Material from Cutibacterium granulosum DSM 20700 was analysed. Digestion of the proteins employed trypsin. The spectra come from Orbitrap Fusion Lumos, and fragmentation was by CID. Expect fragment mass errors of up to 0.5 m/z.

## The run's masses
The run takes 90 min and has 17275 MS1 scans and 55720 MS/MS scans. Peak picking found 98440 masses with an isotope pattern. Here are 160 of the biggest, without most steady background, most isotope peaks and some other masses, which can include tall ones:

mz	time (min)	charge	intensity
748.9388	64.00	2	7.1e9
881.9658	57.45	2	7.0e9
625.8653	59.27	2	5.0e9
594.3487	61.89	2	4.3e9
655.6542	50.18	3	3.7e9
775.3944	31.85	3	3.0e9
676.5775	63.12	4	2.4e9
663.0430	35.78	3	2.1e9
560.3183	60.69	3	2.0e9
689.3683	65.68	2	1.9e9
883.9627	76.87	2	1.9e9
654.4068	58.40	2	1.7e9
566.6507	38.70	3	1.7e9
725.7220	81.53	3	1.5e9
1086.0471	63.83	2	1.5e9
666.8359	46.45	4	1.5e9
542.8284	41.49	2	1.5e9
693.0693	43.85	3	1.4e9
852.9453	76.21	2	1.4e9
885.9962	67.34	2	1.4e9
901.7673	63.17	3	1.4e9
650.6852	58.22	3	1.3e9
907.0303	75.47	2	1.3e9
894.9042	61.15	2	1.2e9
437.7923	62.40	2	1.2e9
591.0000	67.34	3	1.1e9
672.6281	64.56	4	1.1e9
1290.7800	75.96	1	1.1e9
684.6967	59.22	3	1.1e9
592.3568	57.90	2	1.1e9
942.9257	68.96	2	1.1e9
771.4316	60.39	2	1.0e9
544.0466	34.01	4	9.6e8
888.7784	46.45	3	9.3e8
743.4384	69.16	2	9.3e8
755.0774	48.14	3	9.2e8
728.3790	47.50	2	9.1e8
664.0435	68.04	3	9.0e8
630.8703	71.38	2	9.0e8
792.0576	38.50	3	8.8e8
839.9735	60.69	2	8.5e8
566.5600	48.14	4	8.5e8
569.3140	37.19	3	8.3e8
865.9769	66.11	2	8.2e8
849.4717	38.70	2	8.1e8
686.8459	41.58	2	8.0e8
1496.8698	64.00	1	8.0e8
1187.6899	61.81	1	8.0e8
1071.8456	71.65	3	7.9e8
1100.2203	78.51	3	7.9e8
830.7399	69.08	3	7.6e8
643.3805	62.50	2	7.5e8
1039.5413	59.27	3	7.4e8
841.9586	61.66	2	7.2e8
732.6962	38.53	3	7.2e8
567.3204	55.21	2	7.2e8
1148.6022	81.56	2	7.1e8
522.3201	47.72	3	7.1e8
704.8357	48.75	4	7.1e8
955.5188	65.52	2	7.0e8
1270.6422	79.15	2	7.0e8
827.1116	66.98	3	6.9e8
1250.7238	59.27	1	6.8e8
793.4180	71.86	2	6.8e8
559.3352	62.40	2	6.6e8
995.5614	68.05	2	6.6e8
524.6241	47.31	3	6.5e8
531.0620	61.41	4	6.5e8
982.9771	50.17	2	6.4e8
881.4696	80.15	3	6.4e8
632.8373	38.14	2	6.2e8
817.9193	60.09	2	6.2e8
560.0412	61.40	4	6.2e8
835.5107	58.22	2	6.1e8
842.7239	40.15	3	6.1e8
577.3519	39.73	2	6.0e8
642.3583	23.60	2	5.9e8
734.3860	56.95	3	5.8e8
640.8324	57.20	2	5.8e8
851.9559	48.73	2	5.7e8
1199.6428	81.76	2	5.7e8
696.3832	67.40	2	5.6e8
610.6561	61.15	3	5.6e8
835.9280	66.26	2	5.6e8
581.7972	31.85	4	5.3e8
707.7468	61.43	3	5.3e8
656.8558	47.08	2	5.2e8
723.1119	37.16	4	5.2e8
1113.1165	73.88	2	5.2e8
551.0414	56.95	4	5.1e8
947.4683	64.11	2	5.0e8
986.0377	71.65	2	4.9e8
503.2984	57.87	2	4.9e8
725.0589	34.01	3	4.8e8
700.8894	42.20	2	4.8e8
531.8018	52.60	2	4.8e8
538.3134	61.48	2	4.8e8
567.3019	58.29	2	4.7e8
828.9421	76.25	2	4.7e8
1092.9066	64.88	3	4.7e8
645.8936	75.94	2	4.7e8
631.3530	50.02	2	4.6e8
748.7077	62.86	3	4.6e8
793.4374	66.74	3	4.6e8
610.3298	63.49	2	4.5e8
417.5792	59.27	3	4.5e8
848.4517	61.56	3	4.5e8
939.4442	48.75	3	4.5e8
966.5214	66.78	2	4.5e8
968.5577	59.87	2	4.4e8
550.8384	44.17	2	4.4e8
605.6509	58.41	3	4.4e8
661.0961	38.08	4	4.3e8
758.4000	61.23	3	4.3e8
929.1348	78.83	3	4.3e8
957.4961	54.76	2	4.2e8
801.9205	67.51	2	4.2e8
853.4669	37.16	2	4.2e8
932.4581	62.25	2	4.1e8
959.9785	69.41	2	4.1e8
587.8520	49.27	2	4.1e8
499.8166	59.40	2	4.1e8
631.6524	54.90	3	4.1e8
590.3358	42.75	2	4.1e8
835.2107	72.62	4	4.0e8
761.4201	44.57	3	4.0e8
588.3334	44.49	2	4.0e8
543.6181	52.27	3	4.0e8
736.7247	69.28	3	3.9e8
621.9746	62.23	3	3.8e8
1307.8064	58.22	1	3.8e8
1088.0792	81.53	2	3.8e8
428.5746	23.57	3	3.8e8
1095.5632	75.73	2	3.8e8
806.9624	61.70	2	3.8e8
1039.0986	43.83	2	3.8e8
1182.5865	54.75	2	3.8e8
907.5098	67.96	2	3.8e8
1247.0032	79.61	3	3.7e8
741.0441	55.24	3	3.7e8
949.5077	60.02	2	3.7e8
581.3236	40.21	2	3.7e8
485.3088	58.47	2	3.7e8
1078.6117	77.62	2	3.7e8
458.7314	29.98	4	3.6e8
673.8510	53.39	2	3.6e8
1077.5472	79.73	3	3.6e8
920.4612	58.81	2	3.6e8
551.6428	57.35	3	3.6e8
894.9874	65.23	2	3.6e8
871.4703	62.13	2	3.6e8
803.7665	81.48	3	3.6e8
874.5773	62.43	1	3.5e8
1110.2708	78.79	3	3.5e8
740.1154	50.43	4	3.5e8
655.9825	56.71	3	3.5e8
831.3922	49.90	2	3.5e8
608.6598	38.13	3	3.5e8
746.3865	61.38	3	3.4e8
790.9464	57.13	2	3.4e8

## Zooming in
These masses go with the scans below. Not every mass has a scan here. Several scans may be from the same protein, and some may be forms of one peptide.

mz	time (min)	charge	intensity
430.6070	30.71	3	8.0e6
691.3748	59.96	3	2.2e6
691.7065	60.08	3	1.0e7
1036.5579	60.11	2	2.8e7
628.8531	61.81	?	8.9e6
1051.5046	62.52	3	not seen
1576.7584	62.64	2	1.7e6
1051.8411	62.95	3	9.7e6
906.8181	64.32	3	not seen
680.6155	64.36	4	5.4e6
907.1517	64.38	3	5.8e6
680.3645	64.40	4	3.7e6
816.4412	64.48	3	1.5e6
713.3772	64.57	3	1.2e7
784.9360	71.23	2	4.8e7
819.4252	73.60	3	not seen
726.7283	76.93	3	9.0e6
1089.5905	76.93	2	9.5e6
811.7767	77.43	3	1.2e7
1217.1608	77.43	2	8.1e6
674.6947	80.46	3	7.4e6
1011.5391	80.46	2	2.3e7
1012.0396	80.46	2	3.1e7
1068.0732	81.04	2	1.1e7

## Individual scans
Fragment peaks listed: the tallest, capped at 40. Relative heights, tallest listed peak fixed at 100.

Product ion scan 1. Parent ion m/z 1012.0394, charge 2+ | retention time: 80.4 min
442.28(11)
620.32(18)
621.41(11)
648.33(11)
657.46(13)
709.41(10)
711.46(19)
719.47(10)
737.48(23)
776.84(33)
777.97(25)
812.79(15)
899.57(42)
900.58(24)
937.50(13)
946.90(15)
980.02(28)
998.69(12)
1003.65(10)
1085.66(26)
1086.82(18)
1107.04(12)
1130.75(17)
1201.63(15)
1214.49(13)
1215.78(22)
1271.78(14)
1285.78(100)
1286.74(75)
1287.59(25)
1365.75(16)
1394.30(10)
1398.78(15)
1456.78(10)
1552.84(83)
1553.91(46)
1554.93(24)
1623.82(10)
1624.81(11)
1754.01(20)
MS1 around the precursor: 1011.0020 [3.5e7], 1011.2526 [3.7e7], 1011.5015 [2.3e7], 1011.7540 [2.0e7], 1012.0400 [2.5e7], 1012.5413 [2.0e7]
Suggested sequence: IGLDAPGIAESVNQFLQHI picked at isotope +1 (confident)
From: 1-deoxy-D-xylulose-5-phosphate synthase (dxs, U1FGB3)
Peak annotations:
442.28(11) [a5]
620.32(18) [unknown]
621.41(11) [unknown]
648.33(11) [unknown]
657.46(13) [y5]
709.41(10) [a8]
711.46(19) [unknown]
719.47(10) [b8-H2O]
737.48(23) [b8]
776.84(33) [y14^2]
777.97(25) [unknown]
812.79(15) [y15^2]
899.57(42) [y7]
900.58(24) [y7 isotope]
937.50(13) [b10]
946.90(15) [unknown]
980.02(28) [unknown]
998.69(12) [y8]
1003.65(10) [unknown]
1085.66(26) [y9]
1086.82(18) [y9 isotope]
1107.04(12) [unknown]
1130.75(17) [unknown]
1201.63(15) [unknown]
1214.49(13) [unknown]
1215.78(22) [unknown]
1271.78(14) [unknown]
1285.78(100) [y11]
1286.74(75) [y11 isotope]
1287.59(25) [unknown]
1365.75(16) [b14]
1394.30(10) [unknown]
1398.78(15) [y12]
1456.78(10) [unknown]
1552.84(83) [y14]
1553.91(46) [y14 isotope]
1554.93(24) [unknown]
1623.82(10) [y15]
1624.81(11) [y15 isotope]
1754.01(20) [b17]

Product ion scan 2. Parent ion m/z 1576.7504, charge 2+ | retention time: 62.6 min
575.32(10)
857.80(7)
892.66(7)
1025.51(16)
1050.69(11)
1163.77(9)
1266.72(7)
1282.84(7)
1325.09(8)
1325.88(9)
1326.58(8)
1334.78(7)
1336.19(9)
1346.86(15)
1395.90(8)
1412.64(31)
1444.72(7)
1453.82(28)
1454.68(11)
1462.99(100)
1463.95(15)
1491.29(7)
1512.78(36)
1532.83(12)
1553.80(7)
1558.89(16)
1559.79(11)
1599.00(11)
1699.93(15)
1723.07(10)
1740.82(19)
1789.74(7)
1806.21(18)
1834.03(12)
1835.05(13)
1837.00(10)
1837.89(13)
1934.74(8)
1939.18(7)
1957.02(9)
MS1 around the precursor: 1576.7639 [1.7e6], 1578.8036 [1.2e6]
Suggested sequence: IDPTTGQSLGGTSTHTWSGAFSASMVEIGEK (fairly confident)
From: 1-deoxy-D-xylulose-5-phosphate synthase (dxs, U1FGB3)
Peak annotations:
575.32(10) [y5]
857.80(7) [unknown]
892.66(7) [y8]
1025.51(16) [unknown]
1050.69(11) [y10]
1163.77(9) [unknown]
1266.72(7) [unknown]
1282.84(7) [unknown]
1325.09(8) [unknown]
1325.88(9) [y13]
1326.58(8) [unknown]
1334.78(7) [unknown]
1336.19(9) [unknown]
1346.86(15) [unknown]
1395.90(8) [y14-NH3]
1412.64(31) [y14]
1444.72(7) [unknown]
1453.82(28) [b15]
1454.68(11) [b15 isotope]
1462.99(100) [y29^2]
1463.95(15) [unknown]
1491.29(7) [unknown]
1512.78(36) [unknown]
1532.83(12) [unknown]
1553.80(7) [unknown]
1558.89(16) [unknown]
1559.79(11) [unknown]
1599.00(11) [y15]
1699.93(15) [y16]
1723.07(10) [b17-H2O]
1740.82(19) [b17]
1789.74(7) [unknown]
1806.21(18) [unknown]
1834.03(12) [unknown]
1835.05(13) [unknown]
1837.00(10) [y17]
1837.89(13) [y17 isotope]
1934.74(8) [unknown]
1939.18(7) [b20-NH3]
1957.02(9) [unknown]

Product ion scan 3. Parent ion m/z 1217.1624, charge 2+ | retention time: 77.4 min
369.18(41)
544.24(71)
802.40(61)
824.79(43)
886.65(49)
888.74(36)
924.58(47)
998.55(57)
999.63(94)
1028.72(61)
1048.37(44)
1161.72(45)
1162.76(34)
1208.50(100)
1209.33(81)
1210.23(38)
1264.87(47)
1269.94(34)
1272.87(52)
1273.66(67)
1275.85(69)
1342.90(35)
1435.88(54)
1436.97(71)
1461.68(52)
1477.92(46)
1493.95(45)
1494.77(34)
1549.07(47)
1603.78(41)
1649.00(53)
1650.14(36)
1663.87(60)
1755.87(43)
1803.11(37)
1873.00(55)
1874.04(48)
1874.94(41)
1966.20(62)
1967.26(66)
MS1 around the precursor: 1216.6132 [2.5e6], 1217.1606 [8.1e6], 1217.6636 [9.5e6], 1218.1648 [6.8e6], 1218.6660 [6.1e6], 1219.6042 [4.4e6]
Suggested sequence: RPDVFGITAAMLYPVGLAPFAAR (fairly confident)
From: 1-deoxy-D-xylulose-5-phosphate synthase (dxs, U1FGB3)
Peak annotations:
369.18(41) [b3]
544.24(71) [unknown]
802.40(61) [unknown]
824.79(43) [unknown]
886.65(49) [b8]
888.74(36) [unknown]
924.58(47) [unknown]
998.55(57) [unknown]
999.63(94) [unknown]
1028.72(61) [b10]
1048.37(44) [unknown]
1161.72(45) [y11]
1162.76(34) [y11 isotope]
1208.50(100) [precursor-H2O^2]
1209.33(81) [unknown]
1210.23(38) [unknown]
1264.87(47) [unknown]
1269.94(34) [unknown]
1272.87(52) [b12]
1273.66(67) [unknown]
1275.85(69) [unknown]
1342.90(35) [unknown]
1435.88(54) [b13]
1436.97(71) [unknown]
1461.68(52) [unknown]
1477.92(46) [unknown]
1493.95(45) [unknown]
1494.77(34) [unknown]
1549.07(47) [unknown]
1603.78(41) [unknown]
1649.00(53) [y16]
1650.14(36) [y16 isotope]
1663.87(60) [unknown]
1755.87(43) [unknown]
1803.11(37) [unknown]
1873.00(55) [b18]
1874.04(48) [b18 isotope]
1874.94(41) [unknown]
1966.20(62) [y19]
1967.26(66) [y19 isotope]

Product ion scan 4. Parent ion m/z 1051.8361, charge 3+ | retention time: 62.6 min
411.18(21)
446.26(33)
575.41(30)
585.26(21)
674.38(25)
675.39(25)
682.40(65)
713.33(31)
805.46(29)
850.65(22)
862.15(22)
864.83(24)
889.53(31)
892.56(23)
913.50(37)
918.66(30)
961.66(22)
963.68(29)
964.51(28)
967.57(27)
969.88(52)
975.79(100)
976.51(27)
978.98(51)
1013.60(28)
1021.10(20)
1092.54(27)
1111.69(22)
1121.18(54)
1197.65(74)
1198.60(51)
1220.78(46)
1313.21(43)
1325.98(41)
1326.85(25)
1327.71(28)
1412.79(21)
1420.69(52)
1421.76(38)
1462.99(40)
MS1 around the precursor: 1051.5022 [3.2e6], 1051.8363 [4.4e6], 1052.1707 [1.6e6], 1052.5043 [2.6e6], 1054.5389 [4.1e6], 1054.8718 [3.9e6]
Suggested sequence: IDPTTGQSLGGTSTHTWSGAFSASMVEIGEK picked at isotope +1 (confident)
From: 1-deoxy-D-xylulose-5-phosphate synthase (dxs, U1FGB3)
Peak annotations:
411.18(21) [unknown]
446.26(33) [y4]
575.41(30) [y5]
585.26(21) [b6]
674.38(25) [y6]
675.39(25) [unknown]
682.40(65) [unknown]
713.33(31) [b7]
805.46(29) [y7]
850.65(22) [y16^2]
862.15(22) [b17-H2O^2]
864.83(24) [unknown]
889.53(31) [unknown]
892.56(23) [y8]
913.50(37) [b9]
918.66(30) [unknown]
961.66(22) [unknown]
963.68(29) [y9]
964.51(28) [unknown]
967.57(27) [unknown]
969.88(52) [unknown]
975.79(100) [y29^3]
976.51(27) [unknown]
978.98(51) [unknown]
1013.60(28) [unknown]
1021.10(20) [unknown]
1092.54(27) [unknown]
1111.69(22) [y22-H2O^2 or b12-NH3]
1121.18(54) [unknown]
1197.65(74) [y11]
1198.60(51) [y11 isotope]
1220.78(46) [y24^2]
1313.21(43) [y26^2]
1325.98(41) [y13]
1326.85(25) [y13 isotope]
1327.71(28) [unknown]
1412.79(21) [y14]
1420.69(52) [unknown]
1421.76(38) [unknown]
1462.99(40) [y29^2]

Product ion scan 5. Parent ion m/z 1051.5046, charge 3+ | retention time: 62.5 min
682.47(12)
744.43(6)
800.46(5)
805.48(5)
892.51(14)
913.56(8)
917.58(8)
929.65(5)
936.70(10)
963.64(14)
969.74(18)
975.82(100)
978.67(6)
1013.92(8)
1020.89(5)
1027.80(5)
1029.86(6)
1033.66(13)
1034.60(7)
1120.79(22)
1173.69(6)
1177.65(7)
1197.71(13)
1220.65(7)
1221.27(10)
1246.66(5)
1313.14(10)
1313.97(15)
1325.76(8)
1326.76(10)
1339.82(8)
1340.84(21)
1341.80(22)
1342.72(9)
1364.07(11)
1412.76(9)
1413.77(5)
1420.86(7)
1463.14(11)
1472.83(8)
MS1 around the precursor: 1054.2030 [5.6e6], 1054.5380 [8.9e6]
Same neutral mass as scan 2, in a different charge state and at about the same time. Recurring here: that scan's y8, y13, y14 and y29^2.
Suggested sequence: IDPTTGQSLGGTSTHTWSGAFSASMVEIGEK (confident)
From: 1-deoxy-D-xylulose-5-phosphate synthase (dxs, U1FGB3)
Peak annotations:
682.47(12) [unknown]
744.43(6) [unknown]
800.46(5) [b8]
805.48(5) [y7]
892.51(14) [y8]
913.56(8) [b9]
917.58(8) [unknown]
929.65(5) [unknown]
936.70(10) [unknown]
963.64(14) [y9]
969.74(18) [y18^2 or b20-H2O^2]
975.82(100) [y29^3]
978.67(6) [b20^2]
1013.92(8) [y30^3]
1020.89(5) [unknown]
1027.80(5) [unknown]
1029.86(6) [unknown]
1033.66(13) [y10-NH3]
1034.60(7) [y10-NH3 isotope]
1120.79(22) [y22^2]
1173.69(6) [unknown]
1177.65(7) [unknown]
1197.71(13) [y11]
1220.65(7) [y24^2]
1221.27(10) [unknown]
1246.66(5) [unknown]
1313.14(10) [y26^2]
1313.97(15) [unknown]
1325.76(8) [y13]
1326.76(10) [unknown]
1339.82(8) [unknown]
1340.84(21) [unknown]
1341.80(22) [unknown]
1342.72(9) [unknown]
1364.07(11) [y27^2]
1412.76(9) [y14]
1413.77(5) [y14 isotope]
1420.86(7) [unknown]
1463.14(11) [y29^2]
1472.83(8) [unknown]

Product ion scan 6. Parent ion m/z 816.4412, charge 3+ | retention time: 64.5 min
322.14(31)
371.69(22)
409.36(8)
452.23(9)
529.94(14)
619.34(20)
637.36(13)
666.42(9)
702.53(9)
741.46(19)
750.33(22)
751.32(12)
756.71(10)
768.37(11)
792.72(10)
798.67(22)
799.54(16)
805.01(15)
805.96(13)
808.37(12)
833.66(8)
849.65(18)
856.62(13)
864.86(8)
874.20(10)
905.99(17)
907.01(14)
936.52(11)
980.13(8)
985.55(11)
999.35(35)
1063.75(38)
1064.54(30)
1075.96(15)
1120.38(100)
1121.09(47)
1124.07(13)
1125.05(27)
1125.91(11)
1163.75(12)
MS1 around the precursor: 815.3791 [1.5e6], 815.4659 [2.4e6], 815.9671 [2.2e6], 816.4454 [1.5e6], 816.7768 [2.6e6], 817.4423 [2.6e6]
Suggested sequence: AHLESVLWQAIDIDDRPTVIR (confident)
From: 1-deoxy-D-xylulose-5-phosphate synthase (dxs, U1FGB3)
Peak annotations:
322.14(31) [b3]
371.69(22) [unknown]
409.36(8) [unknown]
452.23(9) [unknown]
529.94(14) [unknown]
619.34(20) [b6-H2O]
637.36(13) [b6]
666.42(9) [y17^3]
702.53(9) [unknown]
741.46(19) [y6]
750.33(22) [b7]
751.32(12) [b7 isotope]
756.71(10) [y13^2]
768.37(11) [unknown]
792.72(10) [unknown]
798.67(22) [unknown]
799.54(16) [unknown]
805.01(15) [unknown]
805.96(13) [unknown]
808.37(12) [unknown]
833.66(8) [unknown]
849.65(18) [y14^2]
856.62(13) [y7]
864.86(8) [unknown]
874.20(10) [unknown]
905.99(17) [y15^2]
907.01(14) [unknown]
936.52(11) [b8]
980.13(8) [unknown]
985.55(11) [unknown]
999.35(35) [y17^2]
1063.75(38) [y18^2]
1064.54(30) [unknown]
1075.96(15) [unknown]
1120.38(100) [y19^2]
1121.09(47) [unknown]
1124.07(13) [unknown]
1125.05(27) [unknown]
1125.91(11) [unknown]
1163.75(12) [unknown]

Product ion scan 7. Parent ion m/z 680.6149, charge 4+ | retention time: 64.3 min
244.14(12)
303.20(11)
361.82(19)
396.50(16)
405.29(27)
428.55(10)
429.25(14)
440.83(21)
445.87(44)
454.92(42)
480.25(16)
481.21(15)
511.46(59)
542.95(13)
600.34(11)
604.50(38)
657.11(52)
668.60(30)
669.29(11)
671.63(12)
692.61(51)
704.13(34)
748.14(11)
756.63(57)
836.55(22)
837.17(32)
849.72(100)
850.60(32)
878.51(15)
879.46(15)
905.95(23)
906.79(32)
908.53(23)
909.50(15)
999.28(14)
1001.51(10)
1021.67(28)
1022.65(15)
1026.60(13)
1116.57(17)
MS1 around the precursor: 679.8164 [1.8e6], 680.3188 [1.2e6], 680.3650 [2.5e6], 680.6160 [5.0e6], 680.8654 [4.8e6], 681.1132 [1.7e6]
Suggested sequence: DRAHLESVLWQAIDIDDRPTVIR picked at isotope +1 (fairly confident)
From: 1-deoxy-D-xylulose-5-phosphate synthase (dxs, U1FGB3)
Peak annotations:
244.14(12) [a2]
303.20(11) [unknown]
361.82(19) [b6^2]
396.50(16) [unknown]
405.29(27) [b7^2]
428.55(10) [unknown]
429.25(14) [unknown]
440.83(21) [unknown]
445.87(44) [unknown]
454.92(42) [b8^2]
480.25(16) [b4]
481.21(15) [unknown]
511.46(59) [b9^2]
542.95(13) [y9^2]
600.34(11) [y10^2]
604.50(38) [b10^2 or y15^3]
657.11(52) [y11^2]
668.60(30) [b11^2]
669.29(11) [unknown]
671.63(12) [unknown]
692.61(51) [y12^2]
704.13(34) [b12^2]
748.14(11) [unknown]
756.63(57) [y13^2]
836.55(22) [unknown]
837.17(32) [unknown]
849.72(100) [y14^2]
850.60(32) [unknown]
878.51(15) [unknown]
879.46(15) [unknown]
905.95(23) [y15^2]
906.79(32) [unknown]
908.53(23) [b8]
909.50(15) [b8 isotope]
999.28(14) [y17^2]
1001.51(10) [unknown]
1021.67(28) [b9]
1022.65(15) [b9 isotope]
1026.60(13) [unknown]
1116.57(17) [unknown]

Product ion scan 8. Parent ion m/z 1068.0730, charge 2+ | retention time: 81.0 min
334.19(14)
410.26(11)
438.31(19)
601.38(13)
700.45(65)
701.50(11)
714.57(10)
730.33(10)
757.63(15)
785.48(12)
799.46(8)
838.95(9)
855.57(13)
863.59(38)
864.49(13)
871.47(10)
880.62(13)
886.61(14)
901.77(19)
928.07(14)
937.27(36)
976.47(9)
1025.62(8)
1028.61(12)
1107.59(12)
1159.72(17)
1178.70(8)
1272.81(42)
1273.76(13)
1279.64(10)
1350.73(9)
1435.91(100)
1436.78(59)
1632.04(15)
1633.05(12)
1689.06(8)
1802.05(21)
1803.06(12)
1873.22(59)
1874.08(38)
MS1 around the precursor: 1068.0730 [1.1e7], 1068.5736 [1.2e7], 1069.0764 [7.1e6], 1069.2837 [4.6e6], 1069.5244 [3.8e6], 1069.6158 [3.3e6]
Compared with scan 3, this peptide measures about 298.18 Da lighter. Shared peaks include that scan's b8, b10, b12, b13 and b18. Moved by the same mass: that scan's y11 to 863.59 (y8 here), y16 to 1350.73 (y13 here).
Suggested sequence: RPDVFGITAAMLYPVGLAPF (confident)
From: 1-deoxy-D-xylulose-5-phosphate synthase (dxs, U1FGB3)
Peak annotations:
334.19(14) [y3]
410.26(11) [unknown]
438.31(19) [unknown]
601.38(13) [unknown]
700.45(65) [y7]
701.50(11) [y7 isotope]
714.57(10) [unknown]
730.33(10) [unknown]
757.63(15) [a7]
785.48(12) [b7]
799.46(8) [unknown]
838.95(9) [unknown]
855.57(13) [unknown]
863.59(38) [y8]
864.49(13) [y8 isotope]
871.47(10) [unknown]
880.62(13) [unknown]
886.61(14) [b8]
901.77(19) [b17^2]
928.07(14) [unknown]
937.27(36) [b18^2]
976.47(9) [y9]
1025.62(8) [unknown]
1028.61(12) [b10]
1107.59(12) [y10]
1159.72(17) [b11]
1178.70(8) [y11]
1272.81(42) [b12]
1273.76(13) [b12 isotope]
1279.64(10) [unknown]
1350.73(9) [y13]
1435.91(100) [b13]
1436.78(59) [b13 isotope]
1632.04(15) [b15]
1633.05(12) [b15 isotope]
1689.06(8) [b16]
1802.05(21) [b17]
1803.06(12) [b17 isotope]
1873.22(59) [b18]
1874.08(38) [b18 isotope]

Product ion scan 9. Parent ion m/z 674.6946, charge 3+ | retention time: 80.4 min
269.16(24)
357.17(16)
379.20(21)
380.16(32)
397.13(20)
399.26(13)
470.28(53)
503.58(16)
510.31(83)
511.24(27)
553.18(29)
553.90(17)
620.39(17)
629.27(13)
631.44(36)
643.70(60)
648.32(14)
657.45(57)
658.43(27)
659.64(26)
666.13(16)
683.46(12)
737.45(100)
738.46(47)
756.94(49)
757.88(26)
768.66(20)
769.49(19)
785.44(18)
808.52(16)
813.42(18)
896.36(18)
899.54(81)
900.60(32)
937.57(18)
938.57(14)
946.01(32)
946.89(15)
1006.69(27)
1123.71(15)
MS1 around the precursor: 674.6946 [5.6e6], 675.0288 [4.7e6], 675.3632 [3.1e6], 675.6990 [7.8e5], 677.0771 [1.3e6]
Suggested sequence: IGLDAPGIAESVNQFLQHI (confident)
From: 1-deoxy-D-xylulose-5-phosphate synthase (dxs, U1FGB3)
Peak annotations:
269.16(24) [y2]
357.17(16) [unknown]
379.20(21) [y3-H2O]
380.16(32) [y3-NH3]
397.13(20) [y3]
399.26(13) [b4]
470.28(53) [b5]
503.58(16) [unknown]
510.31(83) [y4]
511.24(27) [y4 isotope]
553.18(29) [unknown]
553.90(17) [unknown]
620.39(17) [unknown]
629.27(13) [unknown]
631.44(36) [unknown]
643.70(60) [y11^2]
648.32(14) [unknown]
657.45(57) [y5]
658.43(27) [y5 isotope]
659.64(26) [unknown]
666.13(16) [unknown]
683.46(12) [b14^2]
737.45(100) [b8]
738.46(47) [b8 isotope]
756.94(49) [b15^2]
757.88(26) [unknown]
768.66(20) [unknown]
769.49(19) [unknown]
785.44(18) [y6]
808.52(16) [b9]
813.42(18) [b16^2]
896.36(18) [unknown]
899.54(81) [y7]
900.60(32) [y7 isotope]
937.57(18) [unknown]
938.57(14) [unknown]
946.01(32) [b18^2]
946.89(15) [unknown]
1006.69(27) [unknown]
1123.71(15) [b12]

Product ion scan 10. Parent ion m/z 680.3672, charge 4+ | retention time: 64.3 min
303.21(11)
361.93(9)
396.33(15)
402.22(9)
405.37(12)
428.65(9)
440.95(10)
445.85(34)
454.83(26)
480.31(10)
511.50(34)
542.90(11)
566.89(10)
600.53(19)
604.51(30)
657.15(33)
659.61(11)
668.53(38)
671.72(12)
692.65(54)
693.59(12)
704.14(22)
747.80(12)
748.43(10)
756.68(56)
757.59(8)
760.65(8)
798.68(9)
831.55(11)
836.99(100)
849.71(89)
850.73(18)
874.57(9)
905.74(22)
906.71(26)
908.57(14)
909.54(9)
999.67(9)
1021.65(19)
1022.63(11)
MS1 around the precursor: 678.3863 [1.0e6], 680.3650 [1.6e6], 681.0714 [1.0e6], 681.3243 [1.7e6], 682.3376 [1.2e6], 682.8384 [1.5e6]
Compared with scan 6, this peptide measures about 271.14 Da heavier. Shared peaks include scan 6's y13^2 and y14^2. Shifted by that mass: that scan's b6 to 908.57 (b8 here), b7 to 1021.65 (b9 here).
Suggested sequence: DRAHLESVLWQAIDIDDRPTVIR (confident)
From: 1-deoxy-D-xylulose-5-phosphate synthase (dxs, U1FGB3)
Peak annotations:
303.21(11) [unknown]
361.93(9) [b6^2]
396.33(15) [unknown]
402.22(9) [unknown]
405.37(12) [b7^2]
428.65(9) [unknown]
440.95(10) [unknown]
445.85(34) [b11^3 or b8-H2O^2]
454.83(26) [b8^2]
480.31(10) [b4]
511.50(34) [b9^2]
542.90(11) [y9^2]
566.89(10) [y14^3]
600.53(19) [y10^2]
604.51(30) [b10^2 or y15^3]
657.15(33) [y11^2]
659.61(11) [unknown]
668.53(38) [b11^2]
671.72(12) [unknown]
692.65(54) [y12^2]
693.59(12) [unknown]
704.14(22) [b12^2]
747.80(12) [unknown]
748.43(10) [unknown]
756.68(56) [y13^2]
757.59(8) [unknown]
760.65(8) [b13^2]
798.68(9) [unknown]
831.55(11) [unknown]
836.99(100) [unknown]
849.71(89) [y14^2]
850.73(18) [unknown]
874.57(9) [b15^2]
905.74(22) [unknown]
906.71(26) [unknown]
908.57(14) [b8]
909.54(9) [b8 isotope]
999.67(9) [unknown]
1021.65(19) [b9]
1022.63(11) [b9 isotope]

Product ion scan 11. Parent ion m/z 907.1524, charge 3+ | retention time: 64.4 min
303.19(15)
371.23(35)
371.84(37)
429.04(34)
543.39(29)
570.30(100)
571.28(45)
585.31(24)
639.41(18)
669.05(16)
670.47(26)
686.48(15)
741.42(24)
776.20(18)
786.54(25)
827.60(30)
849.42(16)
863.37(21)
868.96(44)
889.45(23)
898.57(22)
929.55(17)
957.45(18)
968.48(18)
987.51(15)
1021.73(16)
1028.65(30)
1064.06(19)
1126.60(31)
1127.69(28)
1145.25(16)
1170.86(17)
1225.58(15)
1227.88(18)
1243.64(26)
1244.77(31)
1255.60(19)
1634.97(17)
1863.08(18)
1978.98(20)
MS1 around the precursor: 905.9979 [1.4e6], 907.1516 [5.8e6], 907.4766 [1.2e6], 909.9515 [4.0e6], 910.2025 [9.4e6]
Suggested sequence: DRAHLESVLWQAIDIDDRPTVIR picked at isotope +1 (fairly confident)
From: 1-deoxy-D-xylulose-5-phosphate synthase (dxs, U1FGB3)
Peak annotations:
303.19(15) [unknown]
371.23(35) [y6^2]
371.84(37) [unknown]
429.04(34) [y7^2]
543.39(29) [unknown]
570.30(100) [unknown]
571.28(45) [unknown]
585.31(24) [y5]
639.41(18) [unknown]
669.05(16) [unknown]
670.47(26) [unknown]
686.48(15) [unknown]
741.42(24) [y6]
776.20(18) [unknown]
786.54(25) [unknown]
827.60(30) [unknown]
849.42(16) [y14^2]
863.37(21) [unknown]
868.96(44) [y22^3]
889.45(23) [unknown]
898.57(22) [unknown]
929.55(17) [unknown]
957.45(18) [unknown]
968.48(18) [unknown]
987.51(15) [unknown]
1021.73(16) [b9]
1028.65(30) [unknown]
1064.06(19) [y18^2]
1126.60(31) [unknown]
1127.69(28) [unknown]
1145.25(16) [unknown]
1170.86(17) [unknown]
1225.58(15) [unknown]
1227.88(18) [unknown]
1243.64(26) [unknown]
1244.77(31) [unknown]
1255.60(19) [unknown]
1634.97(17) [b14]
1863.08(18) [b16]
1978.98(20) [y17-H2O]

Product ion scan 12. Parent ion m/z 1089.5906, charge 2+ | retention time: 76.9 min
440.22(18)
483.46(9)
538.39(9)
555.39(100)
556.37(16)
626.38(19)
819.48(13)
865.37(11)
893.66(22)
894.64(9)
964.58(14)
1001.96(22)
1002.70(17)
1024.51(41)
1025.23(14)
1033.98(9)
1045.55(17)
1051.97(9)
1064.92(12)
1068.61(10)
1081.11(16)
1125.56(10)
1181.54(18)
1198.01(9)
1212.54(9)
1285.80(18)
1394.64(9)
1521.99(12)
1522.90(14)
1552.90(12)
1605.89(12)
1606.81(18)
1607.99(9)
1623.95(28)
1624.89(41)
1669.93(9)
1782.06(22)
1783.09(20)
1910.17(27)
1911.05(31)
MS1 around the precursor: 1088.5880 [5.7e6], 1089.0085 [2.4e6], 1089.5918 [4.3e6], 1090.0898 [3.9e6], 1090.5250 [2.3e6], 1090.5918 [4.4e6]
Relative to scan 9, this peptide measures about 156.10 Da heavier. Shifted by that mass, divided by the ion's charge: scan 9's b4 to 555.39 (b5 here), b5 to 626.38 (b6 here), b8 to 893.66 (b9 here), b9 to 964.58 (b10 here), b18^2 to 1024.51 (b19^2 here).
Suggested sequence: RIGLDAPGIAESVNQFLQHI (fairly confident)
From: 1-deoxy-D-xylulose-5-phosphate synthase (dxs, U1FGB3)
Peak annotations:
440.22(18) [b4]
483.46(9) [unknown]
538.39(9) [b5-NH3]
555.39(100) [b5]
556.37(16) [b5 isotope]
626.38(19) [b6]
819.48(13) [unknown]
865.37(11) [unknown]
893.66(22) [b9]
894.64(9) [b9 isotope]
964.58(14) [b10]
1001.96(22) [unknown]
1002.70(17) [y19-H2O^2]
1024.51(41) [b19^2]
1025.23(14) [unknown]
1033.98(9) [unknown]
1045.55(17) [unknown]
1051.97(9) [unknown]
1064.92(12) [unknown]
1068.61(10) [y9-NH3]
1081.11(16) [unknown]
1125.56(10) [unknown]
1181.54(18) [unknown]
1198.01(9) [unknown]
1212.54(9) [unknown]
1285.80(18) [y11]
1394.64(9) [unknown]
1521.99(12) [b15]
1522.90(14) [unknown]
1552.90(12) [y14]
1605.89(12) [y15-H2O]
1606.81(18) [y15-NH3]
1607.99(9) [y15-NH3 isotope]
1623.95(28) [y15]
1624.89(41) [unknown]
1669.93(9) [unknown]
1782.06(22) [b17]
1783.09(20) [b17 isotope]
1910.17(27) [b18]
1911.05(31) [b18 isotope]

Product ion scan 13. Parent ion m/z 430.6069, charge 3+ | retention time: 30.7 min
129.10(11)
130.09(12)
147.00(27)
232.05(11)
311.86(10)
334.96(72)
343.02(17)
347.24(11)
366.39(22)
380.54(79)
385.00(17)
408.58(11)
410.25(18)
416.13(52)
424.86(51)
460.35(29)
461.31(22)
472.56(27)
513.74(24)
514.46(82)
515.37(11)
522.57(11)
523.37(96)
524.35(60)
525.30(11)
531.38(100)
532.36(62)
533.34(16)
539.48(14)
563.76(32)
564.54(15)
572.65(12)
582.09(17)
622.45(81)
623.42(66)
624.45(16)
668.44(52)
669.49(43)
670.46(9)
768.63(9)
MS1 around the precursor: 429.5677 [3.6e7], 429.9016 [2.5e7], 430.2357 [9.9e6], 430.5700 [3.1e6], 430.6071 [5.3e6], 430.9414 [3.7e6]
Suggested sequence: GRPVIVHAITVK (confident)
From: 1-deoxy-D-xylulose-5-phosphate synthase (dxs, U1FGB3)
Peak annotations:
129.10(11) [y1-H2O]
130.09(12) [y1-NH3]
147.00(27) [y1]
232.05(11) [unknown]
311.86(10) [b6^2]
334.96(72) [y6^2]
343.02(17) [unknown]
347.24(11) [y3]
366.39(22) [unknown]
380.54(79) [b7^2]
385.00(17) [unknown]
408.58(11) [unknown]
410.25(18) [b4]
416.13(52) [b8^2]
424.86(51) [precursor-H2O^3]
460.35(29) [y4]
461.31(22) [unknown]
472.56(27) [b9^2]
513.74(24) [unknown]
514.46(82) [unknown]
515.37(11) [unknown]
522.57(11) [unknown]
523.37(96) [b5]
524.35(60) [unknown]
525.30(11) [unknown]
531.38(100) [y5]
532.36(62) [unknown]
533.34(16) [unknown]
539.48(14) [unknown]
563.76(32) [unknown]
564.54(15) [unknown]
572.65(12) [b11^2]
582.09(17) [unknown]
622.45(81) [b6]
623.42(66) [unknown]
624.45(16) [unknown]
668.44(52) [y6]
669.49(43) [unknown]
670.46(9) [unknown]
768.63(9) [unknown]

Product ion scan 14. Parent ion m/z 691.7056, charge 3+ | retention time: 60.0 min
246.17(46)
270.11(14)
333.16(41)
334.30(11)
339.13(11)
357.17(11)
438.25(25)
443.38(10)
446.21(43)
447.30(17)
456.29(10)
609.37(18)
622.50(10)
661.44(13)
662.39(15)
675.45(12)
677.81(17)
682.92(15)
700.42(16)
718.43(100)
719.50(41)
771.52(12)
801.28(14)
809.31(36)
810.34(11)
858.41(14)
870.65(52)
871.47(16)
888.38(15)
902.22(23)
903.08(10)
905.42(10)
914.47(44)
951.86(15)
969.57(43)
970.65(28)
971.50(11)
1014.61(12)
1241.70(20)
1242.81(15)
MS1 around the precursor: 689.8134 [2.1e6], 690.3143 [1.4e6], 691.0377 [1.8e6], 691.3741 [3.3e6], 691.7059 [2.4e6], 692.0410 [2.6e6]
Suggested sequence: AVVSVEDGLVSQGLGSQLSAR picked at isotope +1 (confident)
From: 1-deoxy-D-xylulose-5-phosphate synthase (dxs, U1FGB3)
Peak annotations:
246.17(46) [y2]
270.11(14) [b3]
333.16(41) [y3]
334.30(11) [unknown]
339.13(11) [b4-H2O]
357.17(11) [b4]
438.25(25) [b5-H2O]
443.38(10) [unknown]
446.21(43) [y4]
447.30(17) [y4 isotope]
456.29(10) [b5]
609.37(18) [unknown]
622.50(10) [unknown]
661.44(13) [y6]
662.39(15) [unknown]
675.45(12) [unknown]
677.81(17) [b14^2 or y14-H2O^2]
682.92(15) [unknown]
700.42(16) [b7]
718.43(100) [y7]
719.50(41) [y7 isotope]
771.52(12) [unknown]
801.28(14) [unknown]
809.31(36) [y16^2]
810.34(11) [unknown]
858.41(14) [y17^2]
870.65(52) [b18^2 or b9]
871.47(16) [unknown]
888.38(15) [y9]
902.22(23) [y18^2]
903.08(10) [unknown]
905.42(10) [unknown]
914.47(44) [b19^2]
951.86(15) [y19^2]
969.57(43) [b10]
970.65(28) [b10 isotope]
971.50(11) [unknown]
1014.61(12) [unknown]
1241.70(20) [b13]
1242.81(15) [b13 isotope]

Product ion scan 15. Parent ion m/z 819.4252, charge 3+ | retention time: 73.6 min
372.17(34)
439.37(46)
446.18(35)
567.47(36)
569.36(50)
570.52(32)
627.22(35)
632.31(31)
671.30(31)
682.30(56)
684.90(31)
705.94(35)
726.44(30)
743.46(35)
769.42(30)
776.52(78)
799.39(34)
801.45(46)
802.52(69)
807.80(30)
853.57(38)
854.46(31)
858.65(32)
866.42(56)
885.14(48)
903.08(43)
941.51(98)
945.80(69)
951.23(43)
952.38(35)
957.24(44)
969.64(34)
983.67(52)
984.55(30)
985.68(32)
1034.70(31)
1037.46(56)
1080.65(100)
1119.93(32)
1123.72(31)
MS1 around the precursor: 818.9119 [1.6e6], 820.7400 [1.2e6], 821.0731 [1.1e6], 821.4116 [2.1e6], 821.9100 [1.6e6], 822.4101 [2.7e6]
Suggested sequence: AFDQLLMDVGLHEQ(deam)GVTVVLDR (doubtful)
From: 1-deoxy-D-xylulose-5-phosphate synthase (dxs, U1FGB3), if the peptide is right
Peak annotations:
372.17(34) [unknown]
439.37(46) [unknown]
446.18(35) [unknown]
567.47(36) [unknown]
569.36(50) [unknown]
570.52(32) [unknown]
627.22(35) [y11^2]
632.31(31) [unknown]
671.30(31) [b12^2 or b6-NH3]
682.30(56) [unknown]
684.90(31) [unknown]
705.94(35) [unknown]
726.44(30) [unknown]
743.46(35) [unknown]
769.42(30) [unknown]
776.52(78) [unknown]
799.39(34) [unknown]
801.45(46) [y7]
802.52(69) [unknown]
807.80(30) [unknown]
853.57(38) [unknown]
854.46(31) [unknown]
858.65(32) [y8]
866.42(56) [unknown]
885.14(48) [y16^2]
903.08(43) [unknown]
941.51(98) [y17^2]
945.80(69) [unknown]
951.23(43) [unknown]
952.38(35) [unknown]
957.24(44) [unknown]
969.64(34) [unknown]
983.67(52) [unknown]
984.55(30) [unknown]
985.68(32) [unknown]
1034.70(31) [unknown]
1037.46(56) [unknown]
1080.65(100) [unknown]
1119.93(32) [y20^2]
1123.72(31) [unknown]

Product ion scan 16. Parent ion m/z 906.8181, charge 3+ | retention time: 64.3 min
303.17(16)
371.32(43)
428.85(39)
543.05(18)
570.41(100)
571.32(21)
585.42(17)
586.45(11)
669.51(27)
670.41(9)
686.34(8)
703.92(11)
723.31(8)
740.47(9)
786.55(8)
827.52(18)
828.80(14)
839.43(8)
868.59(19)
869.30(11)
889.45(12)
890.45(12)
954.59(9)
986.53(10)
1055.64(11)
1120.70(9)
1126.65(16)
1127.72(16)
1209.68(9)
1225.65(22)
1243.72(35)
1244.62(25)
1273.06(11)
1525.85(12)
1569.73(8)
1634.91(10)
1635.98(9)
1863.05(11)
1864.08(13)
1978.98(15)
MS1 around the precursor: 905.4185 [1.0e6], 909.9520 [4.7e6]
Suggested sequence: DRAHLESVLWQAIDIDDRPTVIR (fairly confident)
From: 1-deoxy-D-xylulose-5-phosphate synthase (dxs, U1FGB3)
Peak annotations:
303.17(16) [unknown]
371.32(43) [y6^2]
428.85(39) [y7^2]
543.05(18) [y9^2]
570.41(100) [unknown]
571.32(21) [unknown]
585.42(17) [y5]
586.45(11) [unknown]
669.51(27) [unknown]
670.41(9) [unknown]
686.34(8) [unknown]
703.92(11) [b12^2]
723.31(8) [unknown]
740.47(9) [unknown]
786.55(8) [unknown]
827.52(18) [unknown]
828.80(14) [unknown]
839.43(8) [y7-NH3]
868.59(19) [y22^3]
869.30(11) [unknown]
889.45(12) [unknown]
890.45(12) [unknown]
954.59(9) [y8-NH3]
986.53(10) [unknown]
1055.64(11) [unknown]
1120.70(9) [unknown]
1126.65(16) [unknown]
1127.72(16) [unknown]
1209.68(9) [unknown]
1225.65(22) [unknown]
1243.72(35) [unknown]
1244.62(25) [unknown]
1273.06(11) [b22^2]
1525.85(12) [unknown]
1569.73(8) [unknown]
1634.91(10) [b14]
1635.98(9) [b14 isotope]
1863.05(11) [b16]
1864.08(13) [b16 isotope]
1978.98(15) [y17-H2O]

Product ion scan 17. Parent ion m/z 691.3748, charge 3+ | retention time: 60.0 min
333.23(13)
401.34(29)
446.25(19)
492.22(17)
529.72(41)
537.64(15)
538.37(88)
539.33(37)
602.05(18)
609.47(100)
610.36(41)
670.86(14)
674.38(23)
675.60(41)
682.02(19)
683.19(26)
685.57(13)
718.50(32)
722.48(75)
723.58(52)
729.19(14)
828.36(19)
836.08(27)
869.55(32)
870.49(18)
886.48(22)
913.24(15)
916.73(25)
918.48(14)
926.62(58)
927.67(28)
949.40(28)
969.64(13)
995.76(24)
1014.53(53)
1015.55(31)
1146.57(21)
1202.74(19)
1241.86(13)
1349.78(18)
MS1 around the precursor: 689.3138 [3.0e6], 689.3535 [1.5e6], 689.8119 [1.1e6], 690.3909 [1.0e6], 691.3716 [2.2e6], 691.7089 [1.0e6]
Suggested sequence: ATIRPATSTDMGFLAHLLR picked at isotope +1 (fairly confident)
From: N-acetyltransferase domain-containing protein (L860_09735, A0A9X5LSQ4)
Peak annotations:
333.23(13) [unknown]
401.34(29) [y3]
446.25(19) [unknown]
492.22(17) [unknown]
529.72(41) [y9^2]
537.64(15) [unknown]
538.37(88) [y4]
539.33(37) [unknown]
602.05(18) [b12^2]
609.47(100) [y5]
610.36(41) [unknown]
670.86(14) [unknown]
674.38(23) [unknown]
675.60(41) [b13^2]
682.02(19) [unknown]
683.19(26) [unknown]
685.57(13) [unknown]
718.50(32) [unknown]
722.48(75) [y6]
723.58(52) [unknown]
729.19(14) [unknown]
828.36(19) [unknown]
836.08(27) [b16^2]
869.55(32) [y7]
870.49(18) [y7 isotope]
886.48(22) [unknown]
913.24(15) [unknown]
916.73(25) [unknown]
918.48(14) [unknown]
926.62(58) [y8]
927.67(28) [y8 isotope]
949.40(28) [unknown]
969.64(13) [unknown]
995.76(24) [unknown]
1014.53(53) [b10]
1015.55(31) [b10 isotope]
1146.57(21) [unknown]
1202.74(19) [b12]
1241.86(13) [unknown]
1349.78(18) [b13]

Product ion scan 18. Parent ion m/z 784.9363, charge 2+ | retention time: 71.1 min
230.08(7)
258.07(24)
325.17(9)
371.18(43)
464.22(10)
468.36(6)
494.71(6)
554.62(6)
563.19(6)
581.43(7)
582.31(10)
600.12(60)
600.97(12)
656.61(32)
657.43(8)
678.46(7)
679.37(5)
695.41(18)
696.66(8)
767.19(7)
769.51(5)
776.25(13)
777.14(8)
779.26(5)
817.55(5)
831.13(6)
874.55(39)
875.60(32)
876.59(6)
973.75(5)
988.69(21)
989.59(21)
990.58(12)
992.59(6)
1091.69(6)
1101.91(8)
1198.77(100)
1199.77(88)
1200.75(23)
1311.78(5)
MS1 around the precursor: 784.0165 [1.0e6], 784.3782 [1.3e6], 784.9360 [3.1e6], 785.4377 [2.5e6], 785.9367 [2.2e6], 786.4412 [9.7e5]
Suggested sequence: WALPINPTLVSMAR (confident)
From: 1-deoxy-D-xylulose-5-phosphate synthase (dxs, U1FGB3)
Peak annotations:
230.08(7) [a2]
258.07(24) [b2]
325.17(9) [unknown]
371.18(43) [b3]
464.22(10) [y4]
468.36(6) [b4]
494.71(6) [y9^2]
554.62(6) [unknown]
563.19(6) [unknown]
581.43(7) [b5]
582.31(10) [unknown]
600.12(60) [y11^2]
600.97(12) [unknown]
656.61(32) [y12^2]
657.43(8) [unknown]
678.46(7) [b6-NH3]
679.37(5) [unknown]
695.41(18) [b6]
696.66(8) [unknown]
767.19(7) [unknown]
769.51(5) [unknown]
776.25(13) [precursor-H2O^2]
777.14(8) [unknown]
779.26(5) [unknown]
817.55(5) [unknown]
831.13(6) [unknown]
874.55(39) [y8]
875.60(32) [unknown]
876.59(6) [unknown]
973.75(5) [unknown]
988.69(21) [y9 or b9-H2O]
989.59(21) [b9-NH3]
990.58(12) [b9-NH3 isotope]
992.59(6) [unknown]
1091.69(6) [unknown]
1101.91(8) [unknown]
1198.77(100) [y11]
1199.77(88) [y11 isotope]
1200.75(23) [unknown]
1311.78(5) [y12]

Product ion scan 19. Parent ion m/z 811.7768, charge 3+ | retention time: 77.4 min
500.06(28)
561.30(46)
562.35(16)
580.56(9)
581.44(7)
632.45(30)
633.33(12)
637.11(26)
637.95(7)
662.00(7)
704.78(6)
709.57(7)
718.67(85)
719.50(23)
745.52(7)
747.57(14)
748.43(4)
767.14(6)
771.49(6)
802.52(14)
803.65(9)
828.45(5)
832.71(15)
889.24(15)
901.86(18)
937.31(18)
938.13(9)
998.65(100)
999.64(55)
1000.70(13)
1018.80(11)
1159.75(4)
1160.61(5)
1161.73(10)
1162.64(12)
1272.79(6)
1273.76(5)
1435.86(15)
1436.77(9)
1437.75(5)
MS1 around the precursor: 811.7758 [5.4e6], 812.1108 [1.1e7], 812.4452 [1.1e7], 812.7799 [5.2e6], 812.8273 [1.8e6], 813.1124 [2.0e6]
Same neutral mass as scan 3, at another charge and at about the same time. The peaks in common include scan 3's b12, b13 and y11.
Suggested sequence: RPDVFGITAAMLYPVGLAPFAAR (fairly confident)
From: 1-deoxy-D-xylulose-5-phosphate synthase (dxs, U1FGB3)
Peak annotations:
500.06(28) [y10^2]
561.30(46) [y5]
562.35(16) [y5 isotope]
580.56(9) [b11^2]
581.44(7) [unknown]
632.45(30) [y6]
633.33(12) [y6 isotope]
637.11(26) [b12^2]
637.95(7) [unknown]
662.00(7) [unknown]
704.78(6) [unknown]
709.57(7) [b13-H2O^2]
718.67(85) [b13^2]
719.50(23) [unknown]
745.52(7) [y7]
747.57(14) [unknown]
748.43(4) [unknown]
767.14(6) [b14^2]
771.49(6) [unknown]
802.52(14) [y8]
803.65(9) [y8 isotope]
828.45(5) [unknown]
832.71(15) [unknown]
889.24(15) [unknown]
901.86(18) [b17^2]
937.31(18) [b18^2]
938.13(9) [unknown]
998.65(100) [y10]
999.64(55) [y10 isotope]
1000.70(13) [unknown]
1018.80(11) [unknown]
1159.75(4) [b11]
1160.61(5) [unknown]
1161.73(10) [y11]
1162.64(12) [unknown]
1272.79(6) [b12]
1273.76(5) [b12 isotope]
1435.86(15) [b13]
1436.77(9) [b13 isotope]
1437.75(5) [unknown]

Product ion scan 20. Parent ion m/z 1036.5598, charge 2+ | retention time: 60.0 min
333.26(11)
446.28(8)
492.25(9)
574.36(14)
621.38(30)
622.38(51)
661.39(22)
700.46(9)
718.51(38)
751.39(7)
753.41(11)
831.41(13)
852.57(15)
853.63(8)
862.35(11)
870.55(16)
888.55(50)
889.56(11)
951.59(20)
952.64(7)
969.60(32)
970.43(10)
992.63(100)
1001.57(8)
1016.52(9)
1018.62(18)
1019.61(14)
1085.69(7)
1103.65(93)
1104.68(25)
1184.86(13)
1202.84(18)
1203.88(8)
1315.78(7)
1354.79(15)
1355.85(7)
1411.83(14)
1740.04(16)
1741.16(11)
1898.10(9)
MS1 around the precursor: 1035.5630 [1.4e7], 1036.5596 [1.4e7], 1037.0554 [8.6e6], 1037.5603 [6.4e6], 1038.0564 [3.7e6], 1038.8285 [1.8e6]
Suggested sequence: AVVSVEDGLVSQGLGSQLSAR (confident)
From: 1-deoxy-D-xylulose-5-phosphate synthase (dxs, U1FGB3)
Peak annotations:
333.26(11) [y3]
446.28(8) [y4]
492.25(9) [unknown]
574.36(14) [y5]
621.38(30) [unknown]
622.38(51) [unknown]
661.39(22) [y6]
700.46(9) [b7]
718.51(38) [y7]
751.39(7) [unknown]
753.41(11) [unknown]
831.41(13) [y8]
852.57(15) [b9-H2O]
853.63(8) [b9-H2O isotope]
862.35(11) [unknown]
870.55(16) [b9]
888.55(50) [y9]
889.56(11) [y9 isotope]
951.59(20) [b10-H2O or y19^2]
952.64(7) [unknown]
969.60(32) [b10]
970.43(10) [b10 isotope]
992.63(100) [unknown]
1001.57(8) [unknown]
1016.52(9) [y10]
1018.62(18) [unknown]
1019.61(14) [unknown]
1085.69(7) [y11-H2O]
1103.65(93) [y11]
1104.68(25) [y11 isotope]
1184.86(13) [b12 or y12-H2O]
1202.84(18) [y12]
1203.88(8) [y12 isotope]
1315.78(7) [y13]
1354.79(15) [b14]
1355.85(7) [unknown]
1411.83(14) [b15]
1740.04(16) [b18]
1741.16(11) [b18 isotope]
1898.10(9) [b20]

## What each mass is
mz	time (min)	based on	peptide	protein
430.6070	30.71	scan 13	GRPVIVHAITVK	dxs
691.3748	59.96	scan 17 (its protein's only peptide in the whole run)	ATIRPATSTDMGFLAHLLR picked at isotope +1	N-acetyltransferase domain-containing protein (A0A9X5LSQ4) (rests on one peptide)
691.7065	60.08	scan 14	AVVSVEDGLVSQGLGSQLSAR picked at isotope +1	dxs
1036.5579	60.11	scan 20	AVVSVEDGLVSQGLGSQLSAR	dxs
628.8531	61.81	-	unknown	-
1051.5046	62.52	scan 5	IDPTTGQSLGGTSTHTWSGAFSASMVEIGEK	dxs
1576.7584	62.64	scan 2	IDPTTGQSLGGTSTHTWSGAFSASMVEIGEK	dxs
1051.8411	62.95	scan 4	IDPTTGQSLGGTSTHTWSGAFSASMVEIGEK picked at isotope +1	dxs
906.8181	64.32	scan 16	DRAHLESVLWQAIDIDDRPTVIR	dxs
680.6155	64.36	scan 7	DRAHLESVLWQAIDIDDRPTVIR picked at isotope +1	dxs
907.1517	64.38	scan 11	DRAHLESVLWQAIDIDDRPTVIR picked at isotope +1	dxs
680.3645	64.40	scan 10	DRAHLESVLWQAIDIDDRPTVIR	dxs
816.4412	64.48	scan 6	AHLESVLWQAIDIDDRPTVIR	dxs
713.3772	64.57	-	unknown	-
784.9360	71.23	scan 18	WALPINPTLVSMAR	dxs
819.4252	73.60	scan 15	AFDQLLMDVGLHEQ(deam)GVTVVLDR (only a guess)	dxs, if the peptide is right
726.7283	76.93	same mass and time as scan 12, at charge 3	RIGLDAPGIAESVNQFLQHI	dxs
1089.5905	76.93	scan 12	RIGLDAPGIAESVNQFLQHI	dxs
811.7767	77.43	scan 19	RPDVFGITAAMLYPVGLAPFAAR	dxs
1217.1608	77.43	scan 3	RPDVFGITAAMLYPVGLAPFAAR	dxs
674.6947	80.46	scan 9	IGLDAPGIAESVNQFLQHI	dxs
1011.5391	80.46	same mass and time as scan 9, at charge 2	IGLDAPGIAESVNQFLQHI	dxs
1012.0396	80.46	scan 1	IGLDAPGIAESVNQFLQHI picked at isotope +1	dxs
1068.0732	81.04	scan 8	RPDVFGITAAMLYPVGLAPF	dxs

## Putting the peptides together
- Scans 1, 2, 3, 4, 5, 6, 7, 8, 9, 10, 11, 12, 13, 14, 16, 18, 19 and 20: 10 peptides of 1-deoxy-D-xylulose-5-phosphate synthase (dxs, U1FGB3). These scans cover residues 272-283, 304-357, 452-474, 534-547, 551-571 and 602-621 of its 621 residues. Scan 15 may belong here too.